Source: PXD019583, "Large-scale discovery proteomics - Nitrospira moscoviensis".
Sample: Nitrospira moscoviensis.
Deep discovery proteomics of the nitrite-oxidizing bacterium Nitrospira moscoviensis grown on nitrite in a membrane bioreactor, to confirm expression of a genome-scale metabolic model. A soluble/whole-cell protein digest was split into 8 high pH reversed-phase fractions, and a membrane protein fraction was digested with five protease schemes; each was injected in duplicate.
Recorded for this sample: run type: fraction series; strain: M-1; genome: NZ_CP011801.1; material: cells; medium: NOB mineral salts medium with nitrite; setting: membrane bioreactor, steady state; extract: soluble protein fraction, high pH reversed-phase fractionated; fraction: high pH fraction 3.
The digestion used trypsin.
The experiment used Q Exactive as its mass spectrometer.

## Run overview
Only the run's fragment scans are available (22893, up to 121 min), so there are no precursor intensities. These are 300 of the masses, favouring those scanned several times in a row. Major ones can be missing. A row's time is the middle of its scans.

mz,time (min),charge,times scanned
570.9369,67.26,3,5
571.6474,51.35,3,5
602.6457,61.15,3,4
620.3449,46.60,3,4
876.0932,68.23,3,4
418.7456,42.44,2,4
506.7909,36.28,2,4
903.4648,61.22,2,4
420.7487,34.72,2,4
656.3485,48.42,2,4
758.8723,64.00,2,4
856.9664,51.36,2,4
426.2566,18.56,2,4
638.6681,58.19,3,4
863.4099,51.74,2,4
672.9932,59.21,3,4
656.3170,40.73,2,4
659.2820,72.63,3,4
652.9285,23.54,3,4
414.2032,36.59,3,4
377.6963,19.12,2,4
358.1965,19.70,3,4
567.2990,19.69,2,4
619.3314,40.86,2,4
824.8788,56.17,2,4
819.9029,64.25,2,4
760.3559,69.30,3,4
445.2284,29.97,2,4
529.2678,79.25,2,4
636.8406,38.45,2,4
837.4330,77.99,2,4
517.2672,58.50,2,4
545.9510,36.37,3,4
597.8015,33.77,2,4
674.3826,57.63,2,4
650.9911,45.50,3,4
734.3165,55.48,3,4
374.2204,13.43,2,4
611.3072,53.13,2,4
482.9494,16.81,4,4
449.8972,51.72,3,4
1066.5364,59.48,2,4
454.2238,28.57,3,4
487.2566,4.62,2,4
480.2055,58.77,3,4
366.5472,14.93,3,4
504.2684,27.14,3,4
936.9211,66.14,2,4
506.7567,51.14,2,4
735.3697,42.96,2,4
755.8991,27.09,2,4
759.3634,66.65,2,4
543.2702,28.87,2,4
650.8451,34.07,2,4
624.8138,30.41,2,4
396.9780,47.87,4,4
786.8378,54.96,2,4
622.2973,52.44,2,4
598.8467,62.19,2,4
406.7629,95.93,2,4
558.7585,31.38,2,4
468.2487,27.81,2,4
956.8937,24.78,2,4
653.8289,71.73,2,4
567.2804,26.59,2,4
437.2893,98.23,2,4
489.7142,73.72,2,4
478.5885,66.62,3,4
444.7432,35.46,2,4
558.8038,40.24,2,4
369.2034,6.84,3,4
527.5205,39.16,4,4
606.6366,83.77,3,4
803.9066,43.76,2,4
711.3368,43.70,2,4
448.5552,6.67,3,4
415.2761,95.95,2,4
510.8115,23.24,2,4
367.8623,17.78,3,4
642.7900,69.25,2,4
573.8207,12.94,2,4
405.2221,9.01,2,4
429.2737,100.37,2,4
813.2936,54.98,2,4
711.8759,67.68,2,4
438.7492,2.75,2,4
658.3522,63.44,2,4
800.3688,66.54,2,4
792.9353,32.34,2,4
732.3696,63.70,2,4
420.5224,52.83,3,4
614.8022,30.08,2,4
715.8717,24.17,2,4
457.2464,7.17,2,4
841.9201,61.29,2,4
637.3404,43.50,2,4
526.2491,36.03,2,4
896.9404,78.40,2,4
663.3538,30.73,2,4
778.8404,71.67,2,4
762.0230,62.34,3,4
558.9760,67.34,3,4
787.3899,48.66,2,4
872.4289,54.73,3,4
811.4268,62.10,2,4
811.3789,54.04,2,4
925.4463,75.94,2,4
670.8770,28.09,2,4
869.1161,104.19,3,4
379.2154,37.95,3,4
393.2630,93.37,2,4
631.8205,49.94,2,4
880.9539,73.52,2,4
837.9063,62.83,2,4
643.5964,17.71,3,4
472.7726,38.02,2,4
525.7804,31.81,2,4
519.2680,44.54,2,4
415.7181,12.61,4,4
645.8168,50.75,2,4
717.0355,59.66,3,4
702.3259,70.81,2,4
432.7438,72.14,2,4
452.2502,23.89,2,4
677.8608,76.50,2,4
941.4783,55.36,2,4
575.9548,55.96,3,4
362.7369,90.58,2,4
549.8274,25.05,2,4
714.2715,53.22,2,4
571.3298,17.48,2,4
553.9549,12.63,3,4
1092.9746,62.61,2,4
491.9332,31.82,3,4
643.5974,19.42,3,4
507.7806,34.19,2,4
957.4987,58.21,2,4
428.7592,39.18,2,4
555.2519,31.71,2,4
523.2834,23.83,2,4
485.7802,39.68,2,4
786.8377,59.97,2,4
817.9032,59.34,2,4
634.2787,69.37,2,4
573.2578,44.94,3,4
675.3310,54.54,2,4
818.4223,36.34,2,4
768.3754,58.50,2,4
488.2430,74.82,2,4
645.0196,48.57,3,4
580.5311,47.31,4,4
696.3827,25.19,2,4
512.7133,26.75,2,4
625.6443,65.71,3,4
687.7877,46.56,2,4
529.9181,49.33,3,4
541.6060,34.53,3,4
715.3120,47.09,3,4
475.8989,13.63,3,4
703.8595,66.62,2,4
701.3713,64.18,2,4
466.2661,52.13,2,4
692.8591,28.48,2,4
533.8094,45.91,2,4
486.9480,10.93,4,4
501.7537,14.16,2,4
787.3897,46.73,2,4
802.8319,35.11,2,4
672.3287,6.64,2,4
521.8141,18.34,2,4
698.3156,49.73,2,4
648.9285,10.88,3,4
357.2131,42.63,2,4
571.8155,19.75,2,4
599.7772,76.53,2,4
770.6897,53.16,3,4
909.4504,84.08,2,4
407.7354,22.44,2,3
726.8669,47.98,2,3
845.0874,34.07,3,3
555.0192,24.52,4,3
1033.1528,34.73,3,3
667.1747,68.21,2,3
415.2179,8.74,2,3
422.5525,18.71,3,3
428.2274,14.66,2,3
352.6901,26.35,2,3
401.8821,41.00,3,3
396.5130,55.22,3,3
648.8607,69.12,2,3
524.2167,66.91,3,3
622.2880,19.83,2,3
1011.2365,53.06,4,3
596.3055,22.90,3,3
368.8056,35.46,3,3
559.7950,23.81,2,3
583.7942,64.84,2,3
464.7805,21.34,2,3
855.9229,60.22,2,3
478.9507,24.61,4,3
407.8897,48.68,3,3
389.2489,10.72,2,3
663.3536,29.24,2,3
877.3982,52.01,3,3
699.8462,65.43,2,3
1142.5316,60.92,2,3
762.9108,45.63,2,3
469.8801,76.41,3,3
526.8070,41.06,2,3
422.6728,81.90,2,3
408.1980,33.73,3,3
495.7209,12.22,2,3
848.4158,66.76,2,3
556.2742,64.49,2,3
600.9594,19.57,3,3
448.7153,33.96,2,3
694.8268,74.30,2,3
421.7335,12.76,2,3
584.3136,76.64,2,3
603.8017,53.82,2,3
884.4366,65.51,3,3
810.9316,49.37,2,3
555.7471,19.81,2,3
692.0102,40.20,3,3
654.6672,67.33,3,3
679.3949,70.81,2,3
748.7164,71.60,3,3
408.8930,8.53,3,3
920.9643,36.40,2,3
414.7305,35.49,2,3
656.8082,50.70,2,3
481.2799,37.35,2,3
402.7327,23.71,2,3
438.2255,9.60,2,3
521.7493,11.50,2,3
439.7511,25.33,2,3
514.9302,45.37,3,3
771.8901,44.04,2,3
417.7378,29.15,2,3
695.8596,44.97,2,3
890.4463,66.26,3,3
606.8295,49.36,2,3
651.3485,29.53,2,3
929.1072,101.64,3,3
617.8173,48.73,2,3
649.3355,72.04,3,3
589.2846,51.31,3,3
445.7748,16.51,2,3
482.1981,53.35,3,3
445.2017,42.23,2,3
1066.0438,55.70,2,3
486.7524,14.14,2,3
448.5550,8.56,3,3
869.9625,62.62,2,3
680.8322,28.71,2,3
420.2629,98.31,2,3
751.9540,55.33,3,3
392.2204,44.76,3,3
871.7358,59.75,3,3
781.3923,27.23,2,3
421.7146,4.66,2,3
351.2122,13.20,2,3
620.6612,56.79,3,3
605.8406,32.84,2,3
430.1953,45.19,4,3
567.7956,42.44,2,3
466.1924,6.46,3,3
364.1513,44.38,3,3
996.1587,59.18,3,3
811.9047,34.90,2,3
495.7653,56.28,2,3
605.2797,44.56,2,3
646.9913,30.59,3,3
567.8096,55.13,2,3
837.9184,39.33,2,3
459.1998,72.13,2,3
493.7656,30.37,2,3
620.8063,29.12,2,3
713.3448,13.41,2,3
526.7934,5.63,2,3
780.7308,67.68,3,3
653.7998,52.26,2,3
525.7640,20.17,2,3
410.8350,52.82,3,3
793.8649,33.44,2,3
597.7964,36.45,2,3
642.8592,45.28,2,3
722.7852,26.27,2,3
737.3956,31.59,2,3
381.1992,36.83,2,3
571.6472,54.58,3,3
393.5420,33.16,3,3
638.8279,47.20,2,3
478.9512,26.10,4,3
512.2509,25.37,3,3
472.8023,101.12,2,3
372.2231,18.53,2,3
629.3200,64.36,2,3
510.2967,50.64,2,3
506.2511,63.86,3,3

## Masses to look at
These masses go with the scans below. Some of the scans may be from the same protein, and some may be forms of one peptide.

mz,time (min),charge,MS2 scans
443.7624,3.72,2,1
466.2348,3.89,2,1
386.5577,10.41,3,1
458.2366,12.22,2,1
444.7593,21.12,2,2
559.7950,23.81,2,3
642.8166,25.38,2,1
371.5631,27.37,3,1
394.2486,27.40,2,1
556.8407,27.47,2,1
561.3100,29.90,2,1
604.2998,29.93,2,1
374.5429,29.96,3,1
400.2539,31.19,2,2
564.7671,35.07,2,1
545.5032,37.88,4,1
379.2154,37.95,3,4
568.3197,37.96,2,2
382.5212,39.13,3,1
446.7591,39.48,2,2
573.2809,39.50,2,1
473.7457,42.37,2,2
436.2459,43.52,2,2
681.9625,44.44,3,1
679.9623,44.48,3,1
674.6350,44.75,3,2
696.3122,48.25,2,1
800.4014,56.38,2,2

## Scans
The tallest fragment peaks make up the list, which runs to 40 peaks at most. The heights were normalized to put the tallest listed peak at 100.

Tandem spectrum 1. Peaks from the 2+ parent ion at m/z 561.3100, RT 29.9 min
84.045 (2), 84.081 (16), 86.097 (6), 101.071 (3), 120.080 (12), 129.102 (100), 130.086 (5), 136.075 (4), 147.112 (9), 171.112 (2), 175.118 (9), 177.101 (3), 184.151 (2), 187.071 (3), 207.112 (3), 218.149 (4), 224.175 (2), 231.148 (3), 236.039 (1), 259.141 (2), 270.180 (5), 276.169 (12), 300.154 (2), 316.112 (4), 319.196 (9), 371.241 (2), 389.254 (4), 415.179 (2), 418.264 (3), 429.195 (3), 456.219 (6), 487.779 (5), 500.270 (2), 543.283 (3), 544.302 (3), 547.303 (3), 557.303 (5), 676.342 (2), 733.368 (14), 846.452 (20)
Candidates, best first:
1. FKLGEEVTAK - near certain
Explained peaks: [(129.102, "y1-H2O"), (846.452, "y8"), (84.081, "immonium K-NH3"), (733.368, "y7"), (120.080, "immonium F"), (276.169, "b2"), (147.112, "y1"), (319.196, "y3"), (86.097, "immonium L/I"), (487.779, "y9 2+"), (557.303, "b5-H2O"), (130.086, "y1-NH3"), (218.149, "y2"), (389.254, "b3"), (316.112, "internal GEE"), (547.303, "y5"), (418.264, "y4"), (429.195, "internal LGEE"), (84.045, "immonium E-H2O"), (371.241, "b3-H2O"), (415.179, "internal GEEV"), (259.141, "b2-NH3"), (676.342, "y6"), (300.154, "internal LGE")]

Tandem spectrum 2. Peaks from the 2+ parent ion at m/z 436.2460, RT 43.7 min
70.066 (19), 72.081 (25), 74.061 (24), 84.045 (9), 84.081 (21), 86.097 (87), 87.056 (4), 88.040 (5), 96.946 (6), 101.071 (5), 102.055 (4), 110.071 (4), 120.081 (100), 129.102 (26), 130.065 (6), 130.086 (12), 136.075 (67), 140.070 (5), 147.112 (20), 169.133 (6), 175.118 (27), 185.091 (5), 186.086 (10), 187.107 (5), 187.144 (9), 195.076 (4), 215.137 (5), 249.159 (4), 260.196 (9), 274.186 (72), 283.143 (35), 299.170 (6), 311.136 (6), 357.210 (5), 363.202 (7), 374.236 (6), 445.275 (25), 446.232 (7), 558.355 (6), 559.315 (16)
Candidates, best first:
1. [Gln->pyro-Glu]-QTTLANLK - near certain
Explained peaks: [(86.097, "immonium L/I"), (129.102, "y1-H2O"), (445.275, "y4"), (74.061, "immonium T"), (84.081, "immonium K-NH3"), (147.112, "y1"), (130.086, "y1-NH3"), (260.196, "y2"), (84.045, "a1"), (558.355, "y5"), (299.170, "internal LAN"), (374.236, "y3"), (185.091, "a2"), (357.210, "y3-NH3"), (101.071, "immonium Q"), (195.076, "b2-H2O"), (87.056, "immonium N")]

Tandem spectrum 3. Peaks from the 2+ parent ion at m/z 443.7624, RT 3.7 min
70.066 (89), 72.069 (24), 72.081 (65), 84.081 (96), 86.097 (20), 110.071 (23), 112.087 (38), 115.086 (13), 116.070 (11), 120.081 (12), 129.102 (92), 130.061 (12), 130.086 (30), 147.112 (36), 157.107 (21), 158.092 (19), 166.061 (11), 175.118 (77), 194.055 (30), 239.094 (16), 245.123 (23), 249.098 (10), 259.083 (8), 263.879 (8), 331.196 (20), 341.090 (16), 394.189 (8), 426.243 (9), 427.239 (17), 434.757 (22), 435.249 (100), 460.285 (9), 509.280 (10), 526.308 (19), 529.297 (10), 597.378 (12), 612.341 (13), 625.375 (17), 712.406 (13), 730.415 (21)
Candidates, best first:
1. RGNVVVSR - near certain
Explained peaks: [(435.249, "precursor-NH3 2+"), (175.118, "y1"), (72.081, "immonium V"), (112.087, "immonium R-NH3"), (245.123, "y2-NH3"), (434.757, "precursor-H2O 2+"), (157.107, "y1-H2O"), (730.415, "y7"), (158.092, "y1-NH3"), (526.308, "b5"), (427.239, "b4"), (625.375, "b6"), (712.406, "b7"), (597.378, "a6"), (509.280, "b5-NH3"), (460.285, "y4")]

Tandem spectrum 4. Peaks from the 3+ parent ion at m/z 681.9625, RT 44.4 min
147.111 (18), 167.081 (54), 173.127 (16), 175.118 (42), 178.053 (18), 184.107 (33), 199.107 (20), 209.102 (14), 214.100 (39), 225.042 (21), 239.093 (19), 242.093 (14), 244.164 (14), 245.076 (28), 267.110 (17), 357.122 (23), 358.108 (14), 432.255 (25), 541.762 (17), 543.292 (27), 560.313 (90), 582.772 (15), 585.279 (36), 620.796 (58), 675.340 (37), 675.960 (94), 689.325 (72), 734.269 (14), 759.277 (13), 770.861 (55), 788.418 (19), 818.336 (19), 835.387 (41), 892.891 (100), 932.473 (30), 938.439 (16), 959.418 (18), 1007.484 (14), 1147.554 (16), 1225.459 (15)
Candidates, best first: unknown

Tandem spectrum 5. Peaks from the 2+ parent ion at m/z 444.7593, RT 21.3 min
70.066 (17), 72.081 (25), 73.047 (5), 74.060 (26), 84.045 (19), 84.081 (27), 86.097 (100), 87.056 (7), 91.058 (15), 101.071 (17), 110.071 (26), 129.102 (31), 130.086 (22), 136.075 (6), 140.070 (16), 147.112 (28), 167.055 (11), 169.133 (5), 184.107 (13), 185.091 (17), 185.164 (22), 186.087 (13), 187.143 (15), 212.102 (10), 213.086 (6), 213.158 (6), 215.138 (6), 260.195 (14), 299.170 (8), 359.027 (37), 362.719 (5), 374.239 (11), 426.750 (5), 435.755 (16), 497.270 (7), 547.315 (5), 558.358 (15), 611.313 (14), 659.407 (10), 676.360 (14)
Compared with scan 2, this peptide measures about 17.03 Da heavier. The peaks in common include scan 2's y1, y2, y3 and y5.
Candidates, best first:
1. QTTLANLK - near certain
Explained peaks: [(86.097, "immonium L/I"), (129.102, "y1-H2O"), (147.112, "y1"), (84.081, "immonium K-NH3"), (74.060, "immonium T"), (130.086, "y1-NH3"), (84.045, "immonium Q-NH3"), (101.071, "a1"), (435.755, "precursor-H2O 2+"), (558.358, "y5"), (187.143, "internal TL-CO"), (611.313, "b6-H2O"), (260.195, "y2"), (186.087, "internal AN"), (374.239, "y3"), (659.407, "y6"), (212.102, "b2-H2O"), (299.170, "internal LAN"), (87.056, "immonium N"), (497.270, "b5-H2O"), (213.086, "b2-NH3"), (215.138, "internal TL")]

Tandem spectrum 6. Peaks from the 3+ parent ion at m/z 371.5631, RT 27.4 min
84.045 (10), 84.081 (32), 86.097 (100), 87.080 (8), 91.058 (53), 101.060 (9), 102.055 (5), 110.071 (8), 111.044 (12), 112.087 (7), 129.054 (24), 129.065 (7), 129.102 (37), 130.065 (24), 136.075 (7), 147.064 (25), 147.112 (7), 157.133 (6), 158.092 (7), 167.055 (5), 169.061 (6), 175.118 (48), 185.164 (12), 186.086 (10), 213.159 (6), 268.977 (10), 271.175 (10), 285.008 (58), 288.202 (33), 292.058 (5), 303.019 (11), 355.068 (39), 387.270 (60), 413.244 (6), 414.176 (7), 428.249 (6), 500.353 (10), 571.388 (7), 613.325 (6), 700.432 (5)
Candidates, best first:
1. GQKVEAIVLR - near certain
Explained peaks: [(86.097, "immonium L/I"), (387.270, "y3"), (175.118, "y1"), (288.202, "y2"), (84.081, "immonium K-NH3"), (185.164, "internal IV-CO"), (500.353, "y4"), (84.045, "immonium E-H2O"), (271.175, "y2-NH3"), (186.086, "b2"), (571.388, "y5"), (112.087, "immonium R-NH3"), (158.092, "a2"), (413.244, "b4"), (428.249, "internal KVEA"), (213.159, "internal IV"), (169.061, "b2-NH3"), (613.325, "b6"), (700.432, "y6"), (102.055, "immonium E")]

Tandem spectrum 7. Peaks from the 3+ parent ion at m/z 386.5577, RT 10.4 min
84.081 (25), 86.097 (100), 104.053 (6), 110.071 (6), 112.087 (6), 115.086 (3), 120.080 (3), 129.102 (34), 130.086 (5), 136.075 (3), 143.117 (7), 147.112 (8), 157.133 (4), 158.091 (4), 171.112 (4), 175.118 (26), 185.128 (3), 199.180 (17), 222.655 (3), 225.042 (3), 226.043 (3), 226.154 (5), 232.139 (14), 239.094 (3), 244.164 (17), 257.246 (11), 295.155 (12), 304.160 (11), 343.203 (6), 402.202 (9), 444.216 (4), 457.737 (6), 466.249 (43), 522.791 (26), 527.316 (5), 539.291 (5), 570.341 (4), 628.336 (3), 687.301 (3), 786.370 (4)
Candidates, best first:
1. IIKVDREER - near certain
Explained peaks: [(86.097, "immonium L/I"), (466.249, "y7 2+"), (522.791, "y8 2+"), (175.118, "y1"), (84.081, "immonium K-NH3"), (199.180, "a2"), (295.155, "y4 2+"), (304.160, "y2"), (402.202, "y6 2+"), (112.087, "immonium R-NH3"), (457.737, "y7-NH3 2+"), (786.370, "y6-NH3"), (158.091, "y1-NH3"), (687.301, "y5-NH3")]

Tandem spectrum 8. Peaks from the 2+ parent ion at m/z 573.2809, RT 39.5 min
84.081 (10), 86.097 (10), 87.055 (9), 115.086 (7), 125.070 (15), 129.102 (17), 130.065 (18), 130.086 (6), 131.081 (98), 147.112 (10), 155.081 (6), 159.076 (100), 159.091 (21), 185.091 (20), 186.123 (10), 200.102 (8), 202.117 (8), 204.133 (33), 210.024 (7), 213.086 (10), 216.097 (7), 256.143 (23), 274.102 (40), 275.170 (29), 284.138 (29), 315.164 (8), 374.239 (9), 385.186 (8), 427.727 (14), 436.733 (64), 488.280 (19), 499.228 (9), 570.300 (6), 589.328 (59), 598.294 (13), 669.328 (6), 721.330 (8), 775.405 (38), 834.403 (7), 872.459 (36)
Candidates, best first:
1. SADPWTNVAGK - near certain
Explained peaks: [(159.076, "b2"), (131.081, "a2"), (436.733, "y8 2+"), (589.328, "y6"), (274.102, "b3"), (775.405, "y7"), (872.459, "y8"), (204.133, "y2"), (275.170, "y3"), (284.138, "internal PW"), (256.143, "internal PW-CO"), (159.091, "immonium W"), (185.091, "internal DP-CO"), (488.280, "y5"), (129.102, "y1-H2O"), (427.727, "y8-H2O 2+"), (598.294, "internal PWTNV"), (213.086, "internal DP"), (147.112, "y1"), (84.081, "immonium K-NH3"), (186.123, "y2-H2O"), (374.239, "y4"), (499.228, "internal PWTN"), (87.055, "immonium N"), (315.164, "internal TNV"), (385.186, "internal PWT"), (216.097, "internal TN"), (130.086, "y1-NH3"), (669.328, "internal PWTNVA")]

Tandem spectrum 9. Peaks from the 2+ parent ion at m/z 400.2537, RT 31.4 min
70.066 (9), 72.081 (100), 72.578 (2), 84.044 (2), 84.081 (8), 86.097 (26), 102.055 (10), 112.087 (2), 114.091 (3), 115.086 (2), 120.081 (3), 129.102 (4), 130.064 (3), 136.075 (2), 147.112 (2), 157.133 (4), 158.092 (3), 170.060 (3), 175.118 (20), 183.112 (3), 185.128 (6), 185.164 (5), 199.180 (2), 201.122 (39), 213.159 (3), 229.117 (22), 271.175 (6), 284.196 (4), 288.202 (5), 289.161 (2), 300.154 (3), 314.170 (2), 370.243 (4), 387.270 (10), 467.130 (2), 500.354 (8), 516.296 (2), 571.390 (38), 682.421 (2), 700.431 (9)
Compared with scan 6, this peptide measures about 313.17 Da lighter. Recurring here: scan 6's y1, y2, y3, y4, y5 and y6. Shifted by that mass: that scan's b6 to 300.154 (b3 here).
Candidates, best first:
1. VEAIVLR - near certain
Explained peaks: [(72.081, "immonium V"), (201.122, "a2"), (571.390, "y5"), (86.097, "immonium L/I"), (229.117, "b2"), (175.118, "y1"), (102.055, "immonium E"), (387.270, "y3"), (700.431, "y6"), (500.354, "y4"), (271.175, "y2-NH3"), (185.128, "internal AI"), (288.202, "y2"), (185.164, "internal IV-CO"), (157.133, "internal AI-CO"), (284.196, "internal AIV"), (370.243, "y3-NH3"), (300.154, "b3"), (213.159, "internal IV"), (158.092, "y1-NH3"), (84.044, "immonium E-H2O"), (112.087, "immonium R-NH3"), (682.421, "y6-H2O"), (314.170, "internal EAI")]

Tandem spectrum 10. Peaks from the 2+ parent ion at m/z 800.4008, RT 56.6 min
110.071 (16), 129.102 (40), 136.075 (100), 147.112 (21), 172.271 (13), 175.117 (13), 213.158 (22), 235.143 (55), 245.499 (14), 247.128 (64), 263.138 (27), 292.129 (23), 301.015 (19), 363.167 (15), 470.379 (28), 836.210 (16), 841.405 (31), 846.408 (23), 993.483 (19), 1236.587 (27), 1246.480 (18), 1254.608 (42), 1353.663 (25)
Candidates, best first:
1. VYQALEHPSASAVLD - very likely
Explained peaks: [(136.075, "immonium Y"), (247.128, "y2"), (235.143, "a2"), (1254.608, "b12"), (841.405, "b7"), (1236.587, "b12-H2O"), (263.138, "b2"), (1353.663, "b13"), (292.129, "internal YQ"), (213.158, "internal VL"), (110.071, "immonium H")]

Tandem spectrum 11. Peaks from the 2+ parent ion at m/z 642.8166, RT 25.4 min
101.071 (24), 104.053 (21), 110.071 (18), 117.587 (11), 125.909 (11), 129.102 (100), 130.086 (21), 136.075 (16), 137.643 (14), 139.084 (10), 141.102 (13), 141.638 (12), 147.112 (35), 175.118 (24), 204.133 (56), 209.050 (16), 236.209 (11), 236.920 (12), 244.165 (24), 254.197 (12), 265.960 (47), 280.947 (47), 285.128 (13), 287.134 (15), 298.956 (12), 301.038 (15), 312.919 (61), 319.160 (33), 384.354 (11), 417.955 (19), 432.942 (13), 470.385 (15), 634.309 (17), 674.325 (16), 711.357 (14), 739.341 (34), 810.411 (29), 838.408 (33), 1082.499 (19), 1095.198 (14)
Candidates, best first:
1. RYSFNAVQDGK - very likely
Explained peaks: [(129.102, "y1-H2O"), (204.133, "y2"), (147.112, "y1"), (319.160, "y3"), (101.071, "immonium Q"), (130.086, "y1-NH3"), (634.309, "precursor-NH3 2+"), (136.075, "immonium Y")]

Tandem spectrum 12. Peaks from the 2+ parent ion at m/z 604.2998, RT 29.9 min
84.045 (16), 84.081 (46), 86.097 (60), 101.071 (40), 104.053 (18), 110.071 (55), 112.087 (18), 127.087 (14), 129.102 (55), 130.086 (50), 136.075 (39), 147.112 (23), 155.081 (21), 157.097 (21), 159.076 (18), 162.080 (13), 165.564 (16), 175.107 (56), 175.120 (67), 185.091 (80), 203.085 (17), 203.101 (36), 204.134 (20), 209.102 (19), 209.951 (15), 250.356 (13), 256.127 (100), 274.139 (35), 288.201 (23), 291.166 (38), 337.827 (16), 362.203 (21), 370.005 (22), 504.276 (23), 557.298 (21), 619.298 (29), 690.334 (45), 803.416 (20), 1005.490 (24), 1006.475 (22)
Candidates, best first:
1. TTAMLADAAASGK - near certain
Explained peaks: [(256.127, "b3-H2O"), (185.091, "b2-H2O"), (86.097, "immonium L/I"), (175.107, "a2"), (129.102, "y1-H2O"), (130.086, "y1-NH3"), (84.081, "immonium K-NH3"), (690.334, "y8"), (291.166, "y3"), (203.101, "b2"), (274.139, "b3"), (619.298, "y7"), (1005.490, "y11"), (147.112, "y1"), (504.276, "y6"), (362.203, "y4"), (204.134, "y2"), (803.416, "y9"), (104.053, "immonium M"), (159.076, "internal AS"), (203.085, "internal AM")]

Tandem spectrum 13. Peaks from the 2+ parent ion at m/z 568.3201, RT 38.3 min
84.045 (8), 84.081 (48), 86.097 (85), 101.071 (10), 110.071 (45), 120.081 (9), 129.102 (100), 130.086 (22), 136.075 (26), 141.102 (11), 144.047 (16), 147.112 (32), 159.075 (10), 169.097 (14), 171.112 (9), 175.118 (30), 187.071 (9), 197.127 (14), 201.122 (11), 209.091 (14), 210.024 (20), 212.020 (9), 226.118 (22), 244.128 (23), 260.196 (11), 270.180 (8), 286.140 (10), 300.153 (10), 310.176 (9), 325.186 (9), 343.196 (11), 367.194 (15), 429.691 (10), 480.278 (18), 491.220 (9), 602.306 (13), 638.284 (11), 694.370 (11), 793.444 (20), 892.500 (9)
Candidates, best first:
1. DKVVVDIGYK - near certain
Explained peaks: [(129.102, "y1-H2O"), (86.097, "immonium L/I"), (84.081, "immonium K-NH3"), (147.112, "y1"), (136.075, "immonium Y"), (244.128, "b2"), (226.118, "b2-H2O"), (130.086, "y1-NH3"), (793.444, "y7"), (480.278, "y4"), (367.194, "y3"), (343.196, "b3"), (694.370, "y6"), (286.140, "internal DIG"), (325.186, "b3-H2O"), (892.500, "y8"), (171.112, "internal IG"), (310.176, "y2")]

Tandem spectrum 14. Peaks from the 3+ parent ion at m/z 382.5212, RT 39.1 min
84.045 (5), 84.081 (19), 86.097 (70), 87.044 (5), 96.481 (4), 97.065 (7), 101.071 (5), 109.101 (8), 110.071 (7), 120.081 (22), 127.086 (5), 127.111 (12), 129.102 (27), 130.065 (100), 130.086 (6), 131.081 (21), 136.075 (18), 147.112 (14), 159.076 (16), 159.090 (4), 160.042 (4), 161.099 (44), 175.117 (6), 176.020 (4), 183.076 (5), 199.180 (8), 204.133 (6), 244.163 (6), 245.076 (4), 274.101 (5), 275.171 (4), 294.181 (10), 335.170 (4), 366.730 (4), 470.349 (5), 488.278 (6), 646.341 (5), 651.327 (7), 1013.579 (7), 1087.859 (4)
Same neutral mass as scan 8, in a different charge state and at about the same time. Recurring here: scan 8's b2, b3, y1, y2, y3 and y5.
Candidates, best first:
1. SADPWTNVAGK - near certain
Explained peaks: [(129.102, "y1-H2O"), (131.081, "a2"), (84.081, "immonium K-NH3"), (159.076, "b2"), (147.112, "y1"), (488.278, "y5"), (130.086, "y1-NH3"), (204.133, "y2"), (274.101, "b3"), (275.171, "y3"), (159.090, "immonium W")]

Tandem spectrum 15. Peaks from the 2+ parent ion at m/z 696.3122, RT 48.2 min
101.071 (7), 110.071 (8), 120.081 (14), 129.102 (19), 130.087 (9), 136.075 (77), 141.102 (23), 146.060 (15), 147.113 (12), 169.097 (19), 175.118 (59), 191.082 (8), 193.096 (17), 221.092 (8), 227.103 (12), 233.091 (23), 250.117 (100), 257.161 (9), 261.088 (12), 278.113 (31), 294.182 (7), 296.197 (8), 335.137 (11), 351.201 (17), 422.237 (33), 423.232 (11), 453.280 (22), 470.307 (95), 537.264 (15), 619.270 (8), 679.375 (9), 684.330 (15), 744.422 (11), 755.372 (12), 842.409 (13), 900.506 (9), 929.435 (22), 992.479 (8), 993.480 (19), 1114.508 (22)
Candidates, best first:
1. NYGQSSAFDAGFK - near certain
Explained peaks: [(250.117, "a2"), (136.075, "immonium Y"), (422.237, "y4"), (278.113, "b2"), (929.435, "y9"), (1114.508, "y11"), (129.102, "y1-H2O"), (193.096, "internal YG-CO"), (351.201, "y3"), (684.330, "y6"), (537.264, "y5"), (120.081, "immonium F"), (842.409, "y8"), (261.088, "b2-NH3"), (755.372, "y7"), (147.113, "y1"), (335.137, "b3"), (130.087, "y1-NH3"), (221.092, "internal YG"), (294.182, "y2"), (101.071, "immonium Q")]

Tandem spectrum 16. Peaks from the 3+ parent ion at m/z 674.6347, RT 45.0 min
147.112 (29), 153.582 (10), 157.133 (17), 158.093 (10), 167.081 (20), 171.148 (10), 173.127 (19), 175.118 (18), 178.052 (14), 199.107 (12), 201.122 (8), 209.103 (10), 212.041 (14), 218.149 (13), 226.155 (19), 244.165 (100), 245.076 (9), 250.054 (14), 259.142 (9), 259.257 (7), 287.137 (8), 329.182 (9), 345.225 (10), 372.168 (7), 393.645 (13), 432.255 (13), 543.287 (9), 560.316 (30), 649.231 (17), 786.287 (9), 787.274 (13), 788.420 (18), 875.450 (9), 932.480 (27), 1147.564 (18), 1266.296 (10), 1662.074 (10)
Candidates, best first:
1. QMDEYHASQGSLDQSLGR - very likely
Explained peaks: [(560.316, "y5"), (932.480, "y9"), (788.420, "y7"), (1147.564, "y11"), (175.118, "y1"), (649.231, "b5-H2O"), (432.255, "y4"), (787.274, "b6-NH3"), (393.645, "b6-H2O 2+"), (345.225, "y3"), (158.093, "y1-NH3"), (543.287, "y5-NH3"), (875.450, "y8"), (786.287, "b6-H2O"), (329.182, "internal QSL"), (372.168, "internal YHA")]

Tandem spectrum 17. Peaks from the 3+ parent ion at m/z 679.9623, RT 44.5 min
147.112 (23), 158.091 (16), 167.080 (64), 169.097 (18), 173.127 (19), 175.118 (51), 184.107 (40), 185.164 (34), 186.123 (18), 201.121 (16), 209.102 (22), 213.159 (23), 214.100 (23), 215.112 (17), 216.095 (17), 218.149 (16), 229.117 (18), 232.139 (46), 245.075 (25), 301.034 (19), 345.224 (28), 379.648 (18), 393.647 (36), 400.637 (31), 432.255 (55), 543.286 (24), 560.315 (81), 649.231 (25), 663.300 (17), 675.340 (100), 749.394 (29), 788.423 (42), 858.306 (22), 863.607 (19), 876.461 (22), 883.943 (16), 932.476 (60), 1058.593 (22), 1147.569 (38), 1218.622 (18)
Relative to scan 16, this peptide measures about 15.98 Da heavier. Shared peaks include scan 16's y1, y3, y4, y5, y7, y9 and y11.
Candidates, best first:
1. QM[Oxidation]DEYHASQGSLDQSLGR - very likely
Explained peaks: [(675.340, "y6"), (560.315, "y5"), (932.476, "y9"), (432.255, "y4"), (175.118, "y1"), (232.139, "y2"), (788.423, "y7"), (1147.569, "y11"), (345.224, "y3"), (245.075, "internal DE"), (543.286, "y5-NH3"), (209.102, "internal HA"), (173.127, "internal SL-CO"), (229.117, "internal LD"), (215.112, "y2-NH3"), (216.095, "internal SQ"), (158.091, "y1-NH3"), (201.121, "internal SL")]

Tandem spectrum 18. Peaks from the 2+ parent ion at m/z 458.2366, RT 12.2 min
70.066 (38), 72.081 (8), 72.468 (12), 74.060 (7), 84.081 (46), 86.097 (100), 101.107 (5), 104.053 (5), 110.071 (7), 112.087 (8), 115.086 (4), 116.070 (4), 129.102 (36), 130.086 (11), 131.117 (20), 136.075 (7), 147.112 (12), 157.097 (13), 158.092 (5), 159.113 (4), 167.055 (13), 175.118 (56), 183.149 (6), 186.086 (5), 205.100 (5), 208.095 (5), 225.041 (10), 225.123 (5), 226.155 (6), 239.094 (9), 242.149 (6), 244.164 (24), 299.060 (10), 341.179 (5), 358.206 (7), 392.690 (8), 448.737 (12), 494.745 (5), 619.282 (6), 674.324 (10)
Candidates, best first:
1. LQANMNPK - near certain
Explained peaks: [(86.097, "immonium L/I"), (84.081, "immonium K-NH3"), (70.066, "immonium P"), (129.102, "y1-H2O"), (244.164, "y2"), (147.112, "y1"), (130.086, "y1-NH3"), (674.324, "y6"), (358.206, "y3"), (242.149, "b2"), (226.155, "y2-H2O"), (104.053, "immonium M"), (341.179, "y3-NH3"), (225.123, "b2-NH3"), (101.107, "immonium K")]

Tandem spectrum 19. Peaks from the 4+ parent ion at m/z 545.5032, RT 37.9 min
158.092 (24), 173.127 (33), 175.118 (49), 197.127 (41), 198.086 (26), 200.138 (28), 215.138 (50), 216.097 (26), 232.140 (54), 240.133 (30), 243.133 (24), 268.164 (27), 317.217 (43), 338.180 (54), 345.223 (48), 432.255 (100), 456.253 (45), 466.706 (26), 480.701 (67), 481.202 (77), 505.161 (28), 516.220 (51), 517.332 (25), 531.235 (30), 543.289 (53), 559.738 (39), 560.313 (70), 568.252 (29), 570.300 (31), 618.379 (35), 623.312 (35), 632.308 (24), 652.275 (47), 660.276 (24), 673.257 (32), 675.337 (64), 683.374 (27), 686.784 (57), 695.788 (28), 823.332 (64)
Candidates, best first:
1. RQMDEYHASQGSLDQSLGR selected as M+1 - near certain
Explained peaks: [(432.255, "y4"), (481.202, "b7 2+ isotope"), (560.313, "y5"), (480.701, "b7 2+"), (823.332, "b6"), (675.337, "y6"), (686.784, "b12-H2O 2+"), (232.140, "y2"), (543.289, "y5-NH3"), (516.220, "b8 2+"), (175.118, "y1"), (345.223, "y3"), (652.275, "b11 2+"), (559.738, "b9 2+"), (531.235, "b4"), (695.788, "b12 2+"), (198.086, "internal SQ-H2O"), (216.097, "internal SQ"), (660.276, "b5"), (158.092, "y1-NH3")]

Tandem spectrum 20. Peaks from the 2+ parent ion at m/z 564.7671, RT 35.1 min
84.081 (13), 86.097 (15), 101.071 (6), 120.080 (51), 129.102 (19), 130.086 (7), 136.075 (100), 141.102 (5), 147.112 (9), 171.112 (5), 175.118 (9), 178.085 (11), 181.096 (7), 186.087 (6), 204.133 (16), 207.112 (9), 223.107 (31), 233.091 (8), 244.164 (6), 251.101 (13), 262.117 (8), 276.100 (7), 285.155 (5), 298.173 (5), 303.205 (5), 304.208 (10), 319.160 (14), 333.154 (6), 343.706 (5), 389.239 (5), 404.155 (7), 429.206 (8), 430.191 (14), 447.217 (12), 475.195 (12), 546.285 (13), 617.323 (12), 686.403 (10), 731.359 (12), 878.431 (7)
Compared with scan 11, this peptide measures about 156.10 Da lighter. Recurring here: that scan's y1, y2 and y3.
Candidates, best first:
1. YSFNAVQDGK - near certain
Explained peaks: [(136.075, "immonium Y"), (120.080, "immonium F"), (223.107, "a2"), (129.102, "y1-H2O"), (204.133, "y2"), (430.191, "y4-NH3"), (319.160, "y3"), (84.081, "immonium K-NH3"), (251.101, "b2"), (546.285, "y5"), (731.359, "y7"), (617.323, "y6"), (447.217, "y4"), (147.112, "y1"), (233.091, "b2-H2O"), (262.117, "internal FN"), (429.206, "y4-H2O"), (878.431, "y8"), (130.086, "y1-NH3"), (101.071, "immonium Q"), (186.087, "internal NA"), (333.154, "internal FNA"), (285.155, "internal NAV"), (171.112, "internal AV")]

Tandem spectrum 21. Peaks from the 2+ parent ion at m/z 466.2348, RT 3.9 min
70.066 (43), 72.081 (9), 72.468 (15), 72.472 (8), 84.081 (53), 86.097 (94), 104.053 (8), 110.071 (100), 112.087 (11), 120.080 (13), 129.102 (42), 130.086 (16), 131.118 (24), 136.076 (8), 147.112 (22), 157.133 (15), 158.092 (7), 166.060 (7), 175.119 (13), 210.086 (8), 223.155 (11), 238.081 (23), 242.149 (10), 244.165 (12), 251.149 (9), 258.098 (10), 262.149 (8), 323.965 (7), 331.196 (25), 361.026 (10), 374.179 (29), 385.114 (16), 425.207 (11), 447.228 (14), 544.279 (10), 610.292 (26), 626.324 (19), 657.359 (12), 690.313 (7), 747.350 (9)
Relative to scan 18, the neutral mass is about 16.00 Da heavier. The peaks in common include that scan's b2, y1 and y2. Moved by the same mass: scan 18's y6 to 690.313.
Candidates, best first:
1. LQANM[Oxidation]NPK - toss-up
2. ALHYNSAR - long shot
Different peptides fit this precursor.
Explained peaks for the first candidate: [(86.097, "immonium L/I"), (84.081, "immonium K-NH3"), (70.066, "immonium P"), (129.102, "y1-H2O"), (147.112, "y1"), (626.324, "y6-CH4SO"), (130.086, "y1-NH3"), (244.165, "y2"), (242.149, "b2"), (104.053, "immonium M"), (690.313, "y6")]

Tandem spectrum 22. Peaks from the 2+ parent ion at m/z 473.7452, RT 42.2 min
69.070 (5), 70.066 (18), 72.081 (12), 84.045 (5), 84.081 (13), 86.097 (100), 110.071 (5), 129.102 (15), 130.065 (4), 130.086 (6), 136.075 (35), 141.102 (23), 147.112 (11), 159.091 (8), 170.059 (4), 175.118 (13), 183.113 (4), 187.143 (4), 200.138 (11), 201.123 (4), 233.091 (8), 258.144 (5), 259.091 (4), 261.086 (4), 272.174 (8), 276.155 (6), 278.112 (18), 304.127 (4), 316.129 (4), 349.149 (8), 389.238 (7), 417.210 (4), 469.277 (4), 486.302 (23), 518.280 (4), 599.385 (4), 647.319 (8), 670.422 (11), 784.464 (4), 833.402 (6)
Candidates, best first:
1. IWEELEK - near certain
Explained peaks: [(86.097, "immonium L/I"), (129.102, "y1-H2O"), (84.081, "immonium K-NH3"), (147.112, "y1"), (272.174, "a2"), (159.091, "immonium W"), (647.319, "y5"), (389.238, "y3"), (833.402, "y6"), (130.086, "y1-NH3"), (276.155, "y2"), (258.144, "y2-H2O"), (84.045, "immonium E-H2O"), (518.280, "y4")]
Probable co-eluting peptide: YNALPTLR, 2+, precursor 474.27. Ions: y1 175.118, b2 278.112, b3 349.149, y4 486.302, y5 599.385, y6 670.422, y7 784.464

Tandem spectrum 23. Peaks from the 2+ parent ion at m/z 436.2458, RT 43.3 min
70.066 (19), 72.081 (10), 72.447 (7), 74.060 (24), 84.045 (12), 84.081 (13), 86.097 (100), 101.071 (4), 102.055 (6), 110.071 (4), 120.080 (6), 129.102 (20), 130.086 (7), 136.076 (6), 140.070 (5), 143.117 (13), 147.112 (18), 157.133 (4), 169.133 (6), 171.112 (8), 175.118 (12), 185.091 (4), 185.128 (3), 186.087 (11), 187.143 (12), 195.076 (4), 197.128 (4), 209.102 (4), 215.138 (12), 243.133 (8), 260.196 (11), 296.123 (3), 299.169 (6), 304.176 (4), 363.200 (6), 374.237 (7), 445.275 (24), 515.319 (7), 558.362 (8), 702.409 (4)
Same precursor as scan 2 and at about the same time. Recurring here: scan 2's y1, y2, y3, y4 and y5.
Candidates, best first:
1. [Gln->pyro-Glu]-QTTLANLK - near certain
Explained peaks: [(86.097, "immonium L/I"), (74.060, "immonium T"), (445.275, "y4"), (129.102, "y1-H2O"), (147.112, "y1"), (84.081, "immonium K-NH3"), (84.045, "a1"), (187.143, "internal TL-CO"), (215.138, "internal TL"), (260.196, "y2"), (186.087, "internal AN"), (558.362, "y5"), (130.086, "y1-NH3"), (374.237, "y3"), (299.169, "internal LAN"), (197.128, "internal TL-H2O"), (195.076, "b2-H2O"), (185.091, "a2"), (101.071, "immonium Q"), (157.133, "internal LA-CO"), (296.123, "b3-H2O"), (185.128, "internal LA")]

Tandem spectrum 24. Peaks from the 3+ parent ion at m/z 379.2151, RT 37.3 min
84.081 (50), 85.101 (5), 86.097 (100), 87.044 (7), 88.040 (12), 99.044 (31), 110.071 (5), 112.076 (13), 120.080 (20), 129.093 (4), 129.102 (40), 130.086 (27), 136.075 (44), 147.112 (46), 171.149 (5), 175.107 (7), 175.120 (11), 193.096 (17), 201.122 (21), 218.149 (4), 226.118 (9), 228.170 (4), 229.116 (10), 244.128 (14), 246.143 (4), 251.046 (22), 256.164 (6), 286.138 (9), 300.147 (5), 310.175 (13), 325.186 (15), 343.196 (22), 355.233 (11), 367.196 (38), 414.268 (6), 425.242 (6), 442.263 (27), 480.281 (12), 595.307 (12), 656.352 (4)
The same neutral mass as scan 13, in a different charge state. The peaks in common include scan 13's b2, b3, y1, y2, y3 and y4.
Candidates, best first:
1. DKVVVDIGYK - near certain
Explained peaks: [(86.097, "immonium L/I"), (84.081, "immonium K-NH3"), (147.112, "y1"), (136.075, "immonium Y"), (129.102, "y1-H2O"), (367.196, "y3"), (130.086, "y1-NH3"), (442.263, "b4"), (343.196, "b3"), (201.122, "internal DI-CO"), (325.186, "b3-H2O"), (244.128, "b2"), (310.175, "y2"), (480.281, "y4"), (595.307, "y5"), (88.040, "a1"), (229.116, "internal DI"), (226.118, "b2-H2O"), (286.138, "internal DIG"), (414.268, "a4"), (425.242, "b4-NH3"), (656.352, "b6"), (228.170, "internal KV")]

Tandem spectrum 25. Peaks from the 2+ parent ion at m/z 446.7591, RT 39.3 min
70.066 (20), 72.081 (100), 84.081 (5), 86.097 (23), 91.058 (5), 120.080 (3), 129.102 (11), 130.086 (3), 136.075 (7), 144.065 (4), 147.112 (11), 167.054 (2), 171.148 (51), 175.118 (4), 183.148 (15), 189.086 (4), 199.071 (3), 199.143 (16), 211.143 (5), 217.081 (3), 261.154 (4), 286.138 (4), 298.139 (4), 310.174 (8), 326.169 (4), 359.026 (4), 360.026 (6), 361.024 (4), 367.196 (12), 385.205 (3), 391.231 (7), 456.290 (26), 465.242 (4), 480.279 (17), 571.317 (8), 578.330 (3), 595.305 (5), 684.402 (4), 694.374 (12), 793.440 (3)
Compared with scan 24, the neutral mass is about 243.12 Da lighter. The peaks in common include scan 24's y1, y2, y3, y4 and y5. Shifted by that mass: scan 24's b4 to 199.143 (b2 here).
Candidates, best first:
1. VVVDIGYK - near certain
Explained peaks: [(72.081, "immonium V"), (171.148, "a2"), (86.097, "immonium L/I"), (480.279, "y4"), (199.143, "b2"), (694.374, "y6"), (367.196, "y3"), (129.102, "y1-H2O"), (147.112, "y1"), (310.174, "y2"), (136.075, "immonium Y"), (595.305, "y5"), (84.081, "immonium K-NH3"), (286.138, "internal DIG"), (385.205, "internal VDIG"), (130.086, "y1-NH3"), (793.440, "y7")]

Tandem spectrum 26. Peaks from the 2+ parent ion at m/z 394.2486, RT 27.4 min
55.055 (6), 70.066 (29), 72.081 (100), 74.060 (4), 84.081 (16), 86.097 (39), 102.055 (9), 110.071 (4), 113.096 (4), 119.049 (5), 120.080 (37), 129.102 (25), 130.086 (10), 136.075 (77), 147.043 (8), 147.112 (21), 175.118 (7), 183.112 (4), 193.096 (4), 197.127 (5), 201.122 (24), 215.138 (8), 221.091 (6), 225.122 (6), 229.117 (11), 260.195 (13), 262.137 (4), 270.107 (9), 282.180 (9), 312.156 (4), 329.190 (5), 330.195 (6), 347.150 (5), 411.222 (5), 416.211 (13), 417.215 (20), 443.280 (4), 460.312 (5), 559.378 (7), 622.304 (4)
Candidates, best first:
1. VEVTVLK - near certain
Explained peaks: [(72.081, "immonium V"), (86.097, "immonium L/I"), (129.102, "y1-H2O"), (201.122, "a2"), (147.112, "y1"), (84.081, "immonium K-NH3"), (260.195, "y2"), (229.117, "b2"), (130.086, "y1-NH3"), (102.055, "immonium E"), (559.378, "y5"), (460.312, "y4"), (411.222, "b4-H2O"), (443.280, "y4-NH3"), (74.060, "immonium T")]

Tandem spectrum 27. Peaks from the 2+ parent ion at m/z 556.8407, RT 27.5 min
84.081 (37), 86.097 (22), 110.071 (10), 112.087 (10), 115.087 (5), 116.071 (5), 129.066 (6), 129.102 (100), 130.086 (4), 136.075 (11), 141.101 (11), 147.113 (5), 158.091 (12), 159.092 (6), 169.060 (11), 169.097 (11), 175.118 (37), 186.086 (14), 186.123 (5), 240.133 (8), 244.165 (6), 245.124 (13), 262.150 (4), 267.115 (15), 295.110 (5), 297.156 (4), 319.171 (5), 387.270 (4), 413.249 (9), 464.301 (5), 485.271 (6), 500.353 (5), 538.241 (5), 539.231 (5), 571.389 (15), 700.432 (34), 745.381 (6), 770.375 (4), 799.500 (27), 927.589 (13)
The same neutral mass as scan 6, in a different charge state and at about the same time. Recurring here: that scan's b2, b4, y1, y3, y4, y5 and y6.
Candidates, best first:
1. GQKVEAIVLR - near certain
Explained peaks: [(84.081, "immonium K-NH3"), (175.118, "y1"), (700.432, "y6"), (799.500, "y7"), (86.097, "immonium L/I"), (571.389, "y5"), (186.086, "b2"), (927.589, "y8"), (158.091, "a2"), (169.060, "b2-NH3"), (112.087, "immonium R-NH3"), (413.249, "b4"), (485.271, "internal QKVE"), (464.301, "y8 2+"), (500.353, "y4"), (297.156, "b3-NH3"), (387.270, "y3")]

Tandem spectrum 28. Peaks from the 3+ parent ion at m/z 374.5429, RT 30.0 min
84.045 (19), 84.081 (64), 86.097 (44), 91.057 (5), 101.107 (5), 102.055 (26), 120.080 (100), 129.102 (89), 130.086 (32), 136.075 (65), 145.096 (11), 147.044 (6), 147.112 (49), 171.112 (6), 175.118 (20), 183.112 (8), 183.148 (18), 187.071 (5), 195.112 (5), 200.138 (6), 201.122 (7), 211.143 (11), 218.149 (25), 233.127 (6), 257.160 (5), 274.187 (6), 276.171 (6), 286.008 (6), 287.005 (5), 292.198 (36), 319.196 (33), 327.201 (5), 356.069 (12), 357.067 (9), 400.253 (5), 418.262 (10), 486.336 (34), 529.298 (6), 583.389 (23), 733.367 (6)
The same neutral mass as scan 1, at another charge and at about the same time. Recurring here: scan 1's b2, y1, y2, y3, y4 and y7.
Candidates, best first:
1. FKLGEEVTAK - near certain
Explained peaks: [(120.080, "immonium F"), (129.102, "y1-H2O"), (84.081, "immonium K-NH3"), (147.112, "y1"), (86.097, "immonium L/I"), (319.196, "y3"), (130.086, "y1-NH3"), (102.055, "immonium E"), (218.149, "y2"), (84.045, "immonium E-H2O"), (418.262, "y4"), (201.122, "y2-NH3"), (200.138, "y2-H2O"), (276.171, "b2"), (529.298, "y5-H2O"), (733.367, "y7"), (101.107, "immonium K"), (400.253, "y4-H2O")]

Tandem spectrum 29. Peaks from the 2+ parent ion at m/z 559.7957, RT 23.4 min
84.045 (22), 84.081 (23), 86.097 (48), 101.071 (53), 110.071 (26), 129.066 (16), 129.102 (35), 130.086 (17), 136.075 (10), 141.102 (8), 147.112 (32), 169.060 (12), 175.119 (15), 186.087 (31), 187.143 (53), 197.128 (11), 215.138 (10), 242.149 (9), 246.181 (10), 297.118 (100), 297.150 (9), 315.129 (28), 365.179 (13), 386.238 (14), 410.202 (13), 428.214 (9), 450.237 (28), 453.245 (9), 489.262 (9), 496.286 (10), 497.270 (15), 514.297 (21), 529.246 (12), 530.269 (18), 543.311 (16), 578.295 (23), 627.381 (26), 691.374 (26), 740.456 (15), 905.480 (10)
Candidates, best first:
1. EGQLIQGM[Oxidation]VK - near certain
Explained peaks: [(297.118, "b3-H2O"), (101.071, "immonium Q"), (86.097, "immonium L/I"), (129.102, "y1-H2O"), (147.112, "y1"), (450.237, "y4"), (315.129, "b3"), (691.374, "y6"), (627.381, "y6-CH4SO"), (84.081, "immonium K-NH3"), (578.295, "y5"), (84.045, "immonium E-H2O"), (514.297, "y5-CH4SO"), (130.086, "y1-NH3"), (386.238, "y4-CH4SO"), (410.202, "b4-H2O"), (169.060, "b2-H2O"), (246.181, "y2"), (428.214, "b4")]

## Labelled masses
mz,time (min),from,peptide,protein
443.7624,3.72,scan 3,RGNVVVSR,rpsA
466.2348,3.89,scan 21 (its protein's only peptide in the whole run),LQANM[Oxidation]NPK (uncertain),"prfC, if the peptide is right (rests on one peptide)"
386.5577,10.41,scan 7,IIKVDREER,rpsA
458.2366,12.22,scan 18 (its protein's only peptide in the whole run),LQANMNPK,prfC (rests on one peptide)
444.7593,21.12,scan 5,QTTLANLK,rpsA
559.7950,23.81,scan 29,EGQLIQGM[Oxidation]VK,rpsA
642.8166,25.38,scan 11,RYSFNAVQDGK,"6-carboxy-5,6,7,8-tetrahydropterin synthase (A0A0K2GIL9)"
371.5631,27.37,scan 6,GQKVEAIVLR,rpsA
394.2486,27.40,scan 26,VEVTVLK,rpsA
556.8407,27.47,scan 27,GQKVEAIVLR,rpsA
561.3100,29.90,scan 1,FKLGEEVTAK,rpsA
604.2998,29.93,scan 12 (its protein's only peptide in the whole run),TTAMLADAAASGK,Cupin type-2 domain-containing protein (A0A0K2GEI9) (rests on one peptide)
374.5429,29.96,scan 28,FKLGEEVTAK,rpsA
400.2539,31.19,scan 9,VEAIVLR,rpsA
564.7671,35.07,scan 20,YSFNAVQDGK,"6-carboxy-5,6,7,8-tetrahydropterin synthase (A0A0K2GIL9)"
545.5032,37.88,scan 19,RQMDEYHASQGSLDQSLGR selected as M+1,rpsA
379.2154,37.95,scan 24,DKVVVDIGYK,rpsA
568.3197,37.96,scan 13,DKVVVDIGYK,rpsA
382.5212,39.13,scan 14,SADPWTNVAGK,rpsA
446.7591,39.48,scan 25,VVVDIGYK,rpsA
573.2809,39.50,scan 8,SADPWTNVAGK,rpsA
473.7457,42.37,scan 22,IWEELEK,rpsA
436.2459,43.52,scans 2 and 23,[Gln->pyro-Glu]-QTTLANLK,rpsA
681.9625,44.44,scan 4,unlabelled,-
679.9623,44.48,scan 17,QM[Oxidation]DEYHASQGSLDQSLGR,rpsA
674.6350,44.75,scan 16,QMDEYHASQGSLDQSLGR,rpsA
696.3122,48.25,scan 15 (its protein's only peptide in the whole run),NYGQSSAFDAGFK,"Glycosyl transferase, family 2 (A0A0K2GJK4) (rests on one peptide)"
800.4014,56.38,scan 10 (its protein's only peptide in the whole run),VYQALEHPSASAVLD,VanZ-like domain-containing protein (A0A0K2GGP0) (rests on one peptide)

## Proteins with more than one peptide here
- Scans 1, 2, 3, 5, 6, 7, 8, 9, 13, 14, 16, 17, 19, 22, 23, 24, 25, 26, 27, 28 and 29: 14 peptides of Small ribosomal subunit protein bS1 (rpsA, A0A0K2G782). These scans cover residues 44-53, 103-109, 171-178, 191-208, 249-255, 271-281, 420-429, 504-522 and 538-556 of its 569 residues.
- Scans 11 and 20: 2 peptides of 6-carboxy-5,6,7,8-tetrahydropterin synthase (NITMOv2_4338, A0A0K2GIL9). These scans cover residues 147-157 of its 250 residues.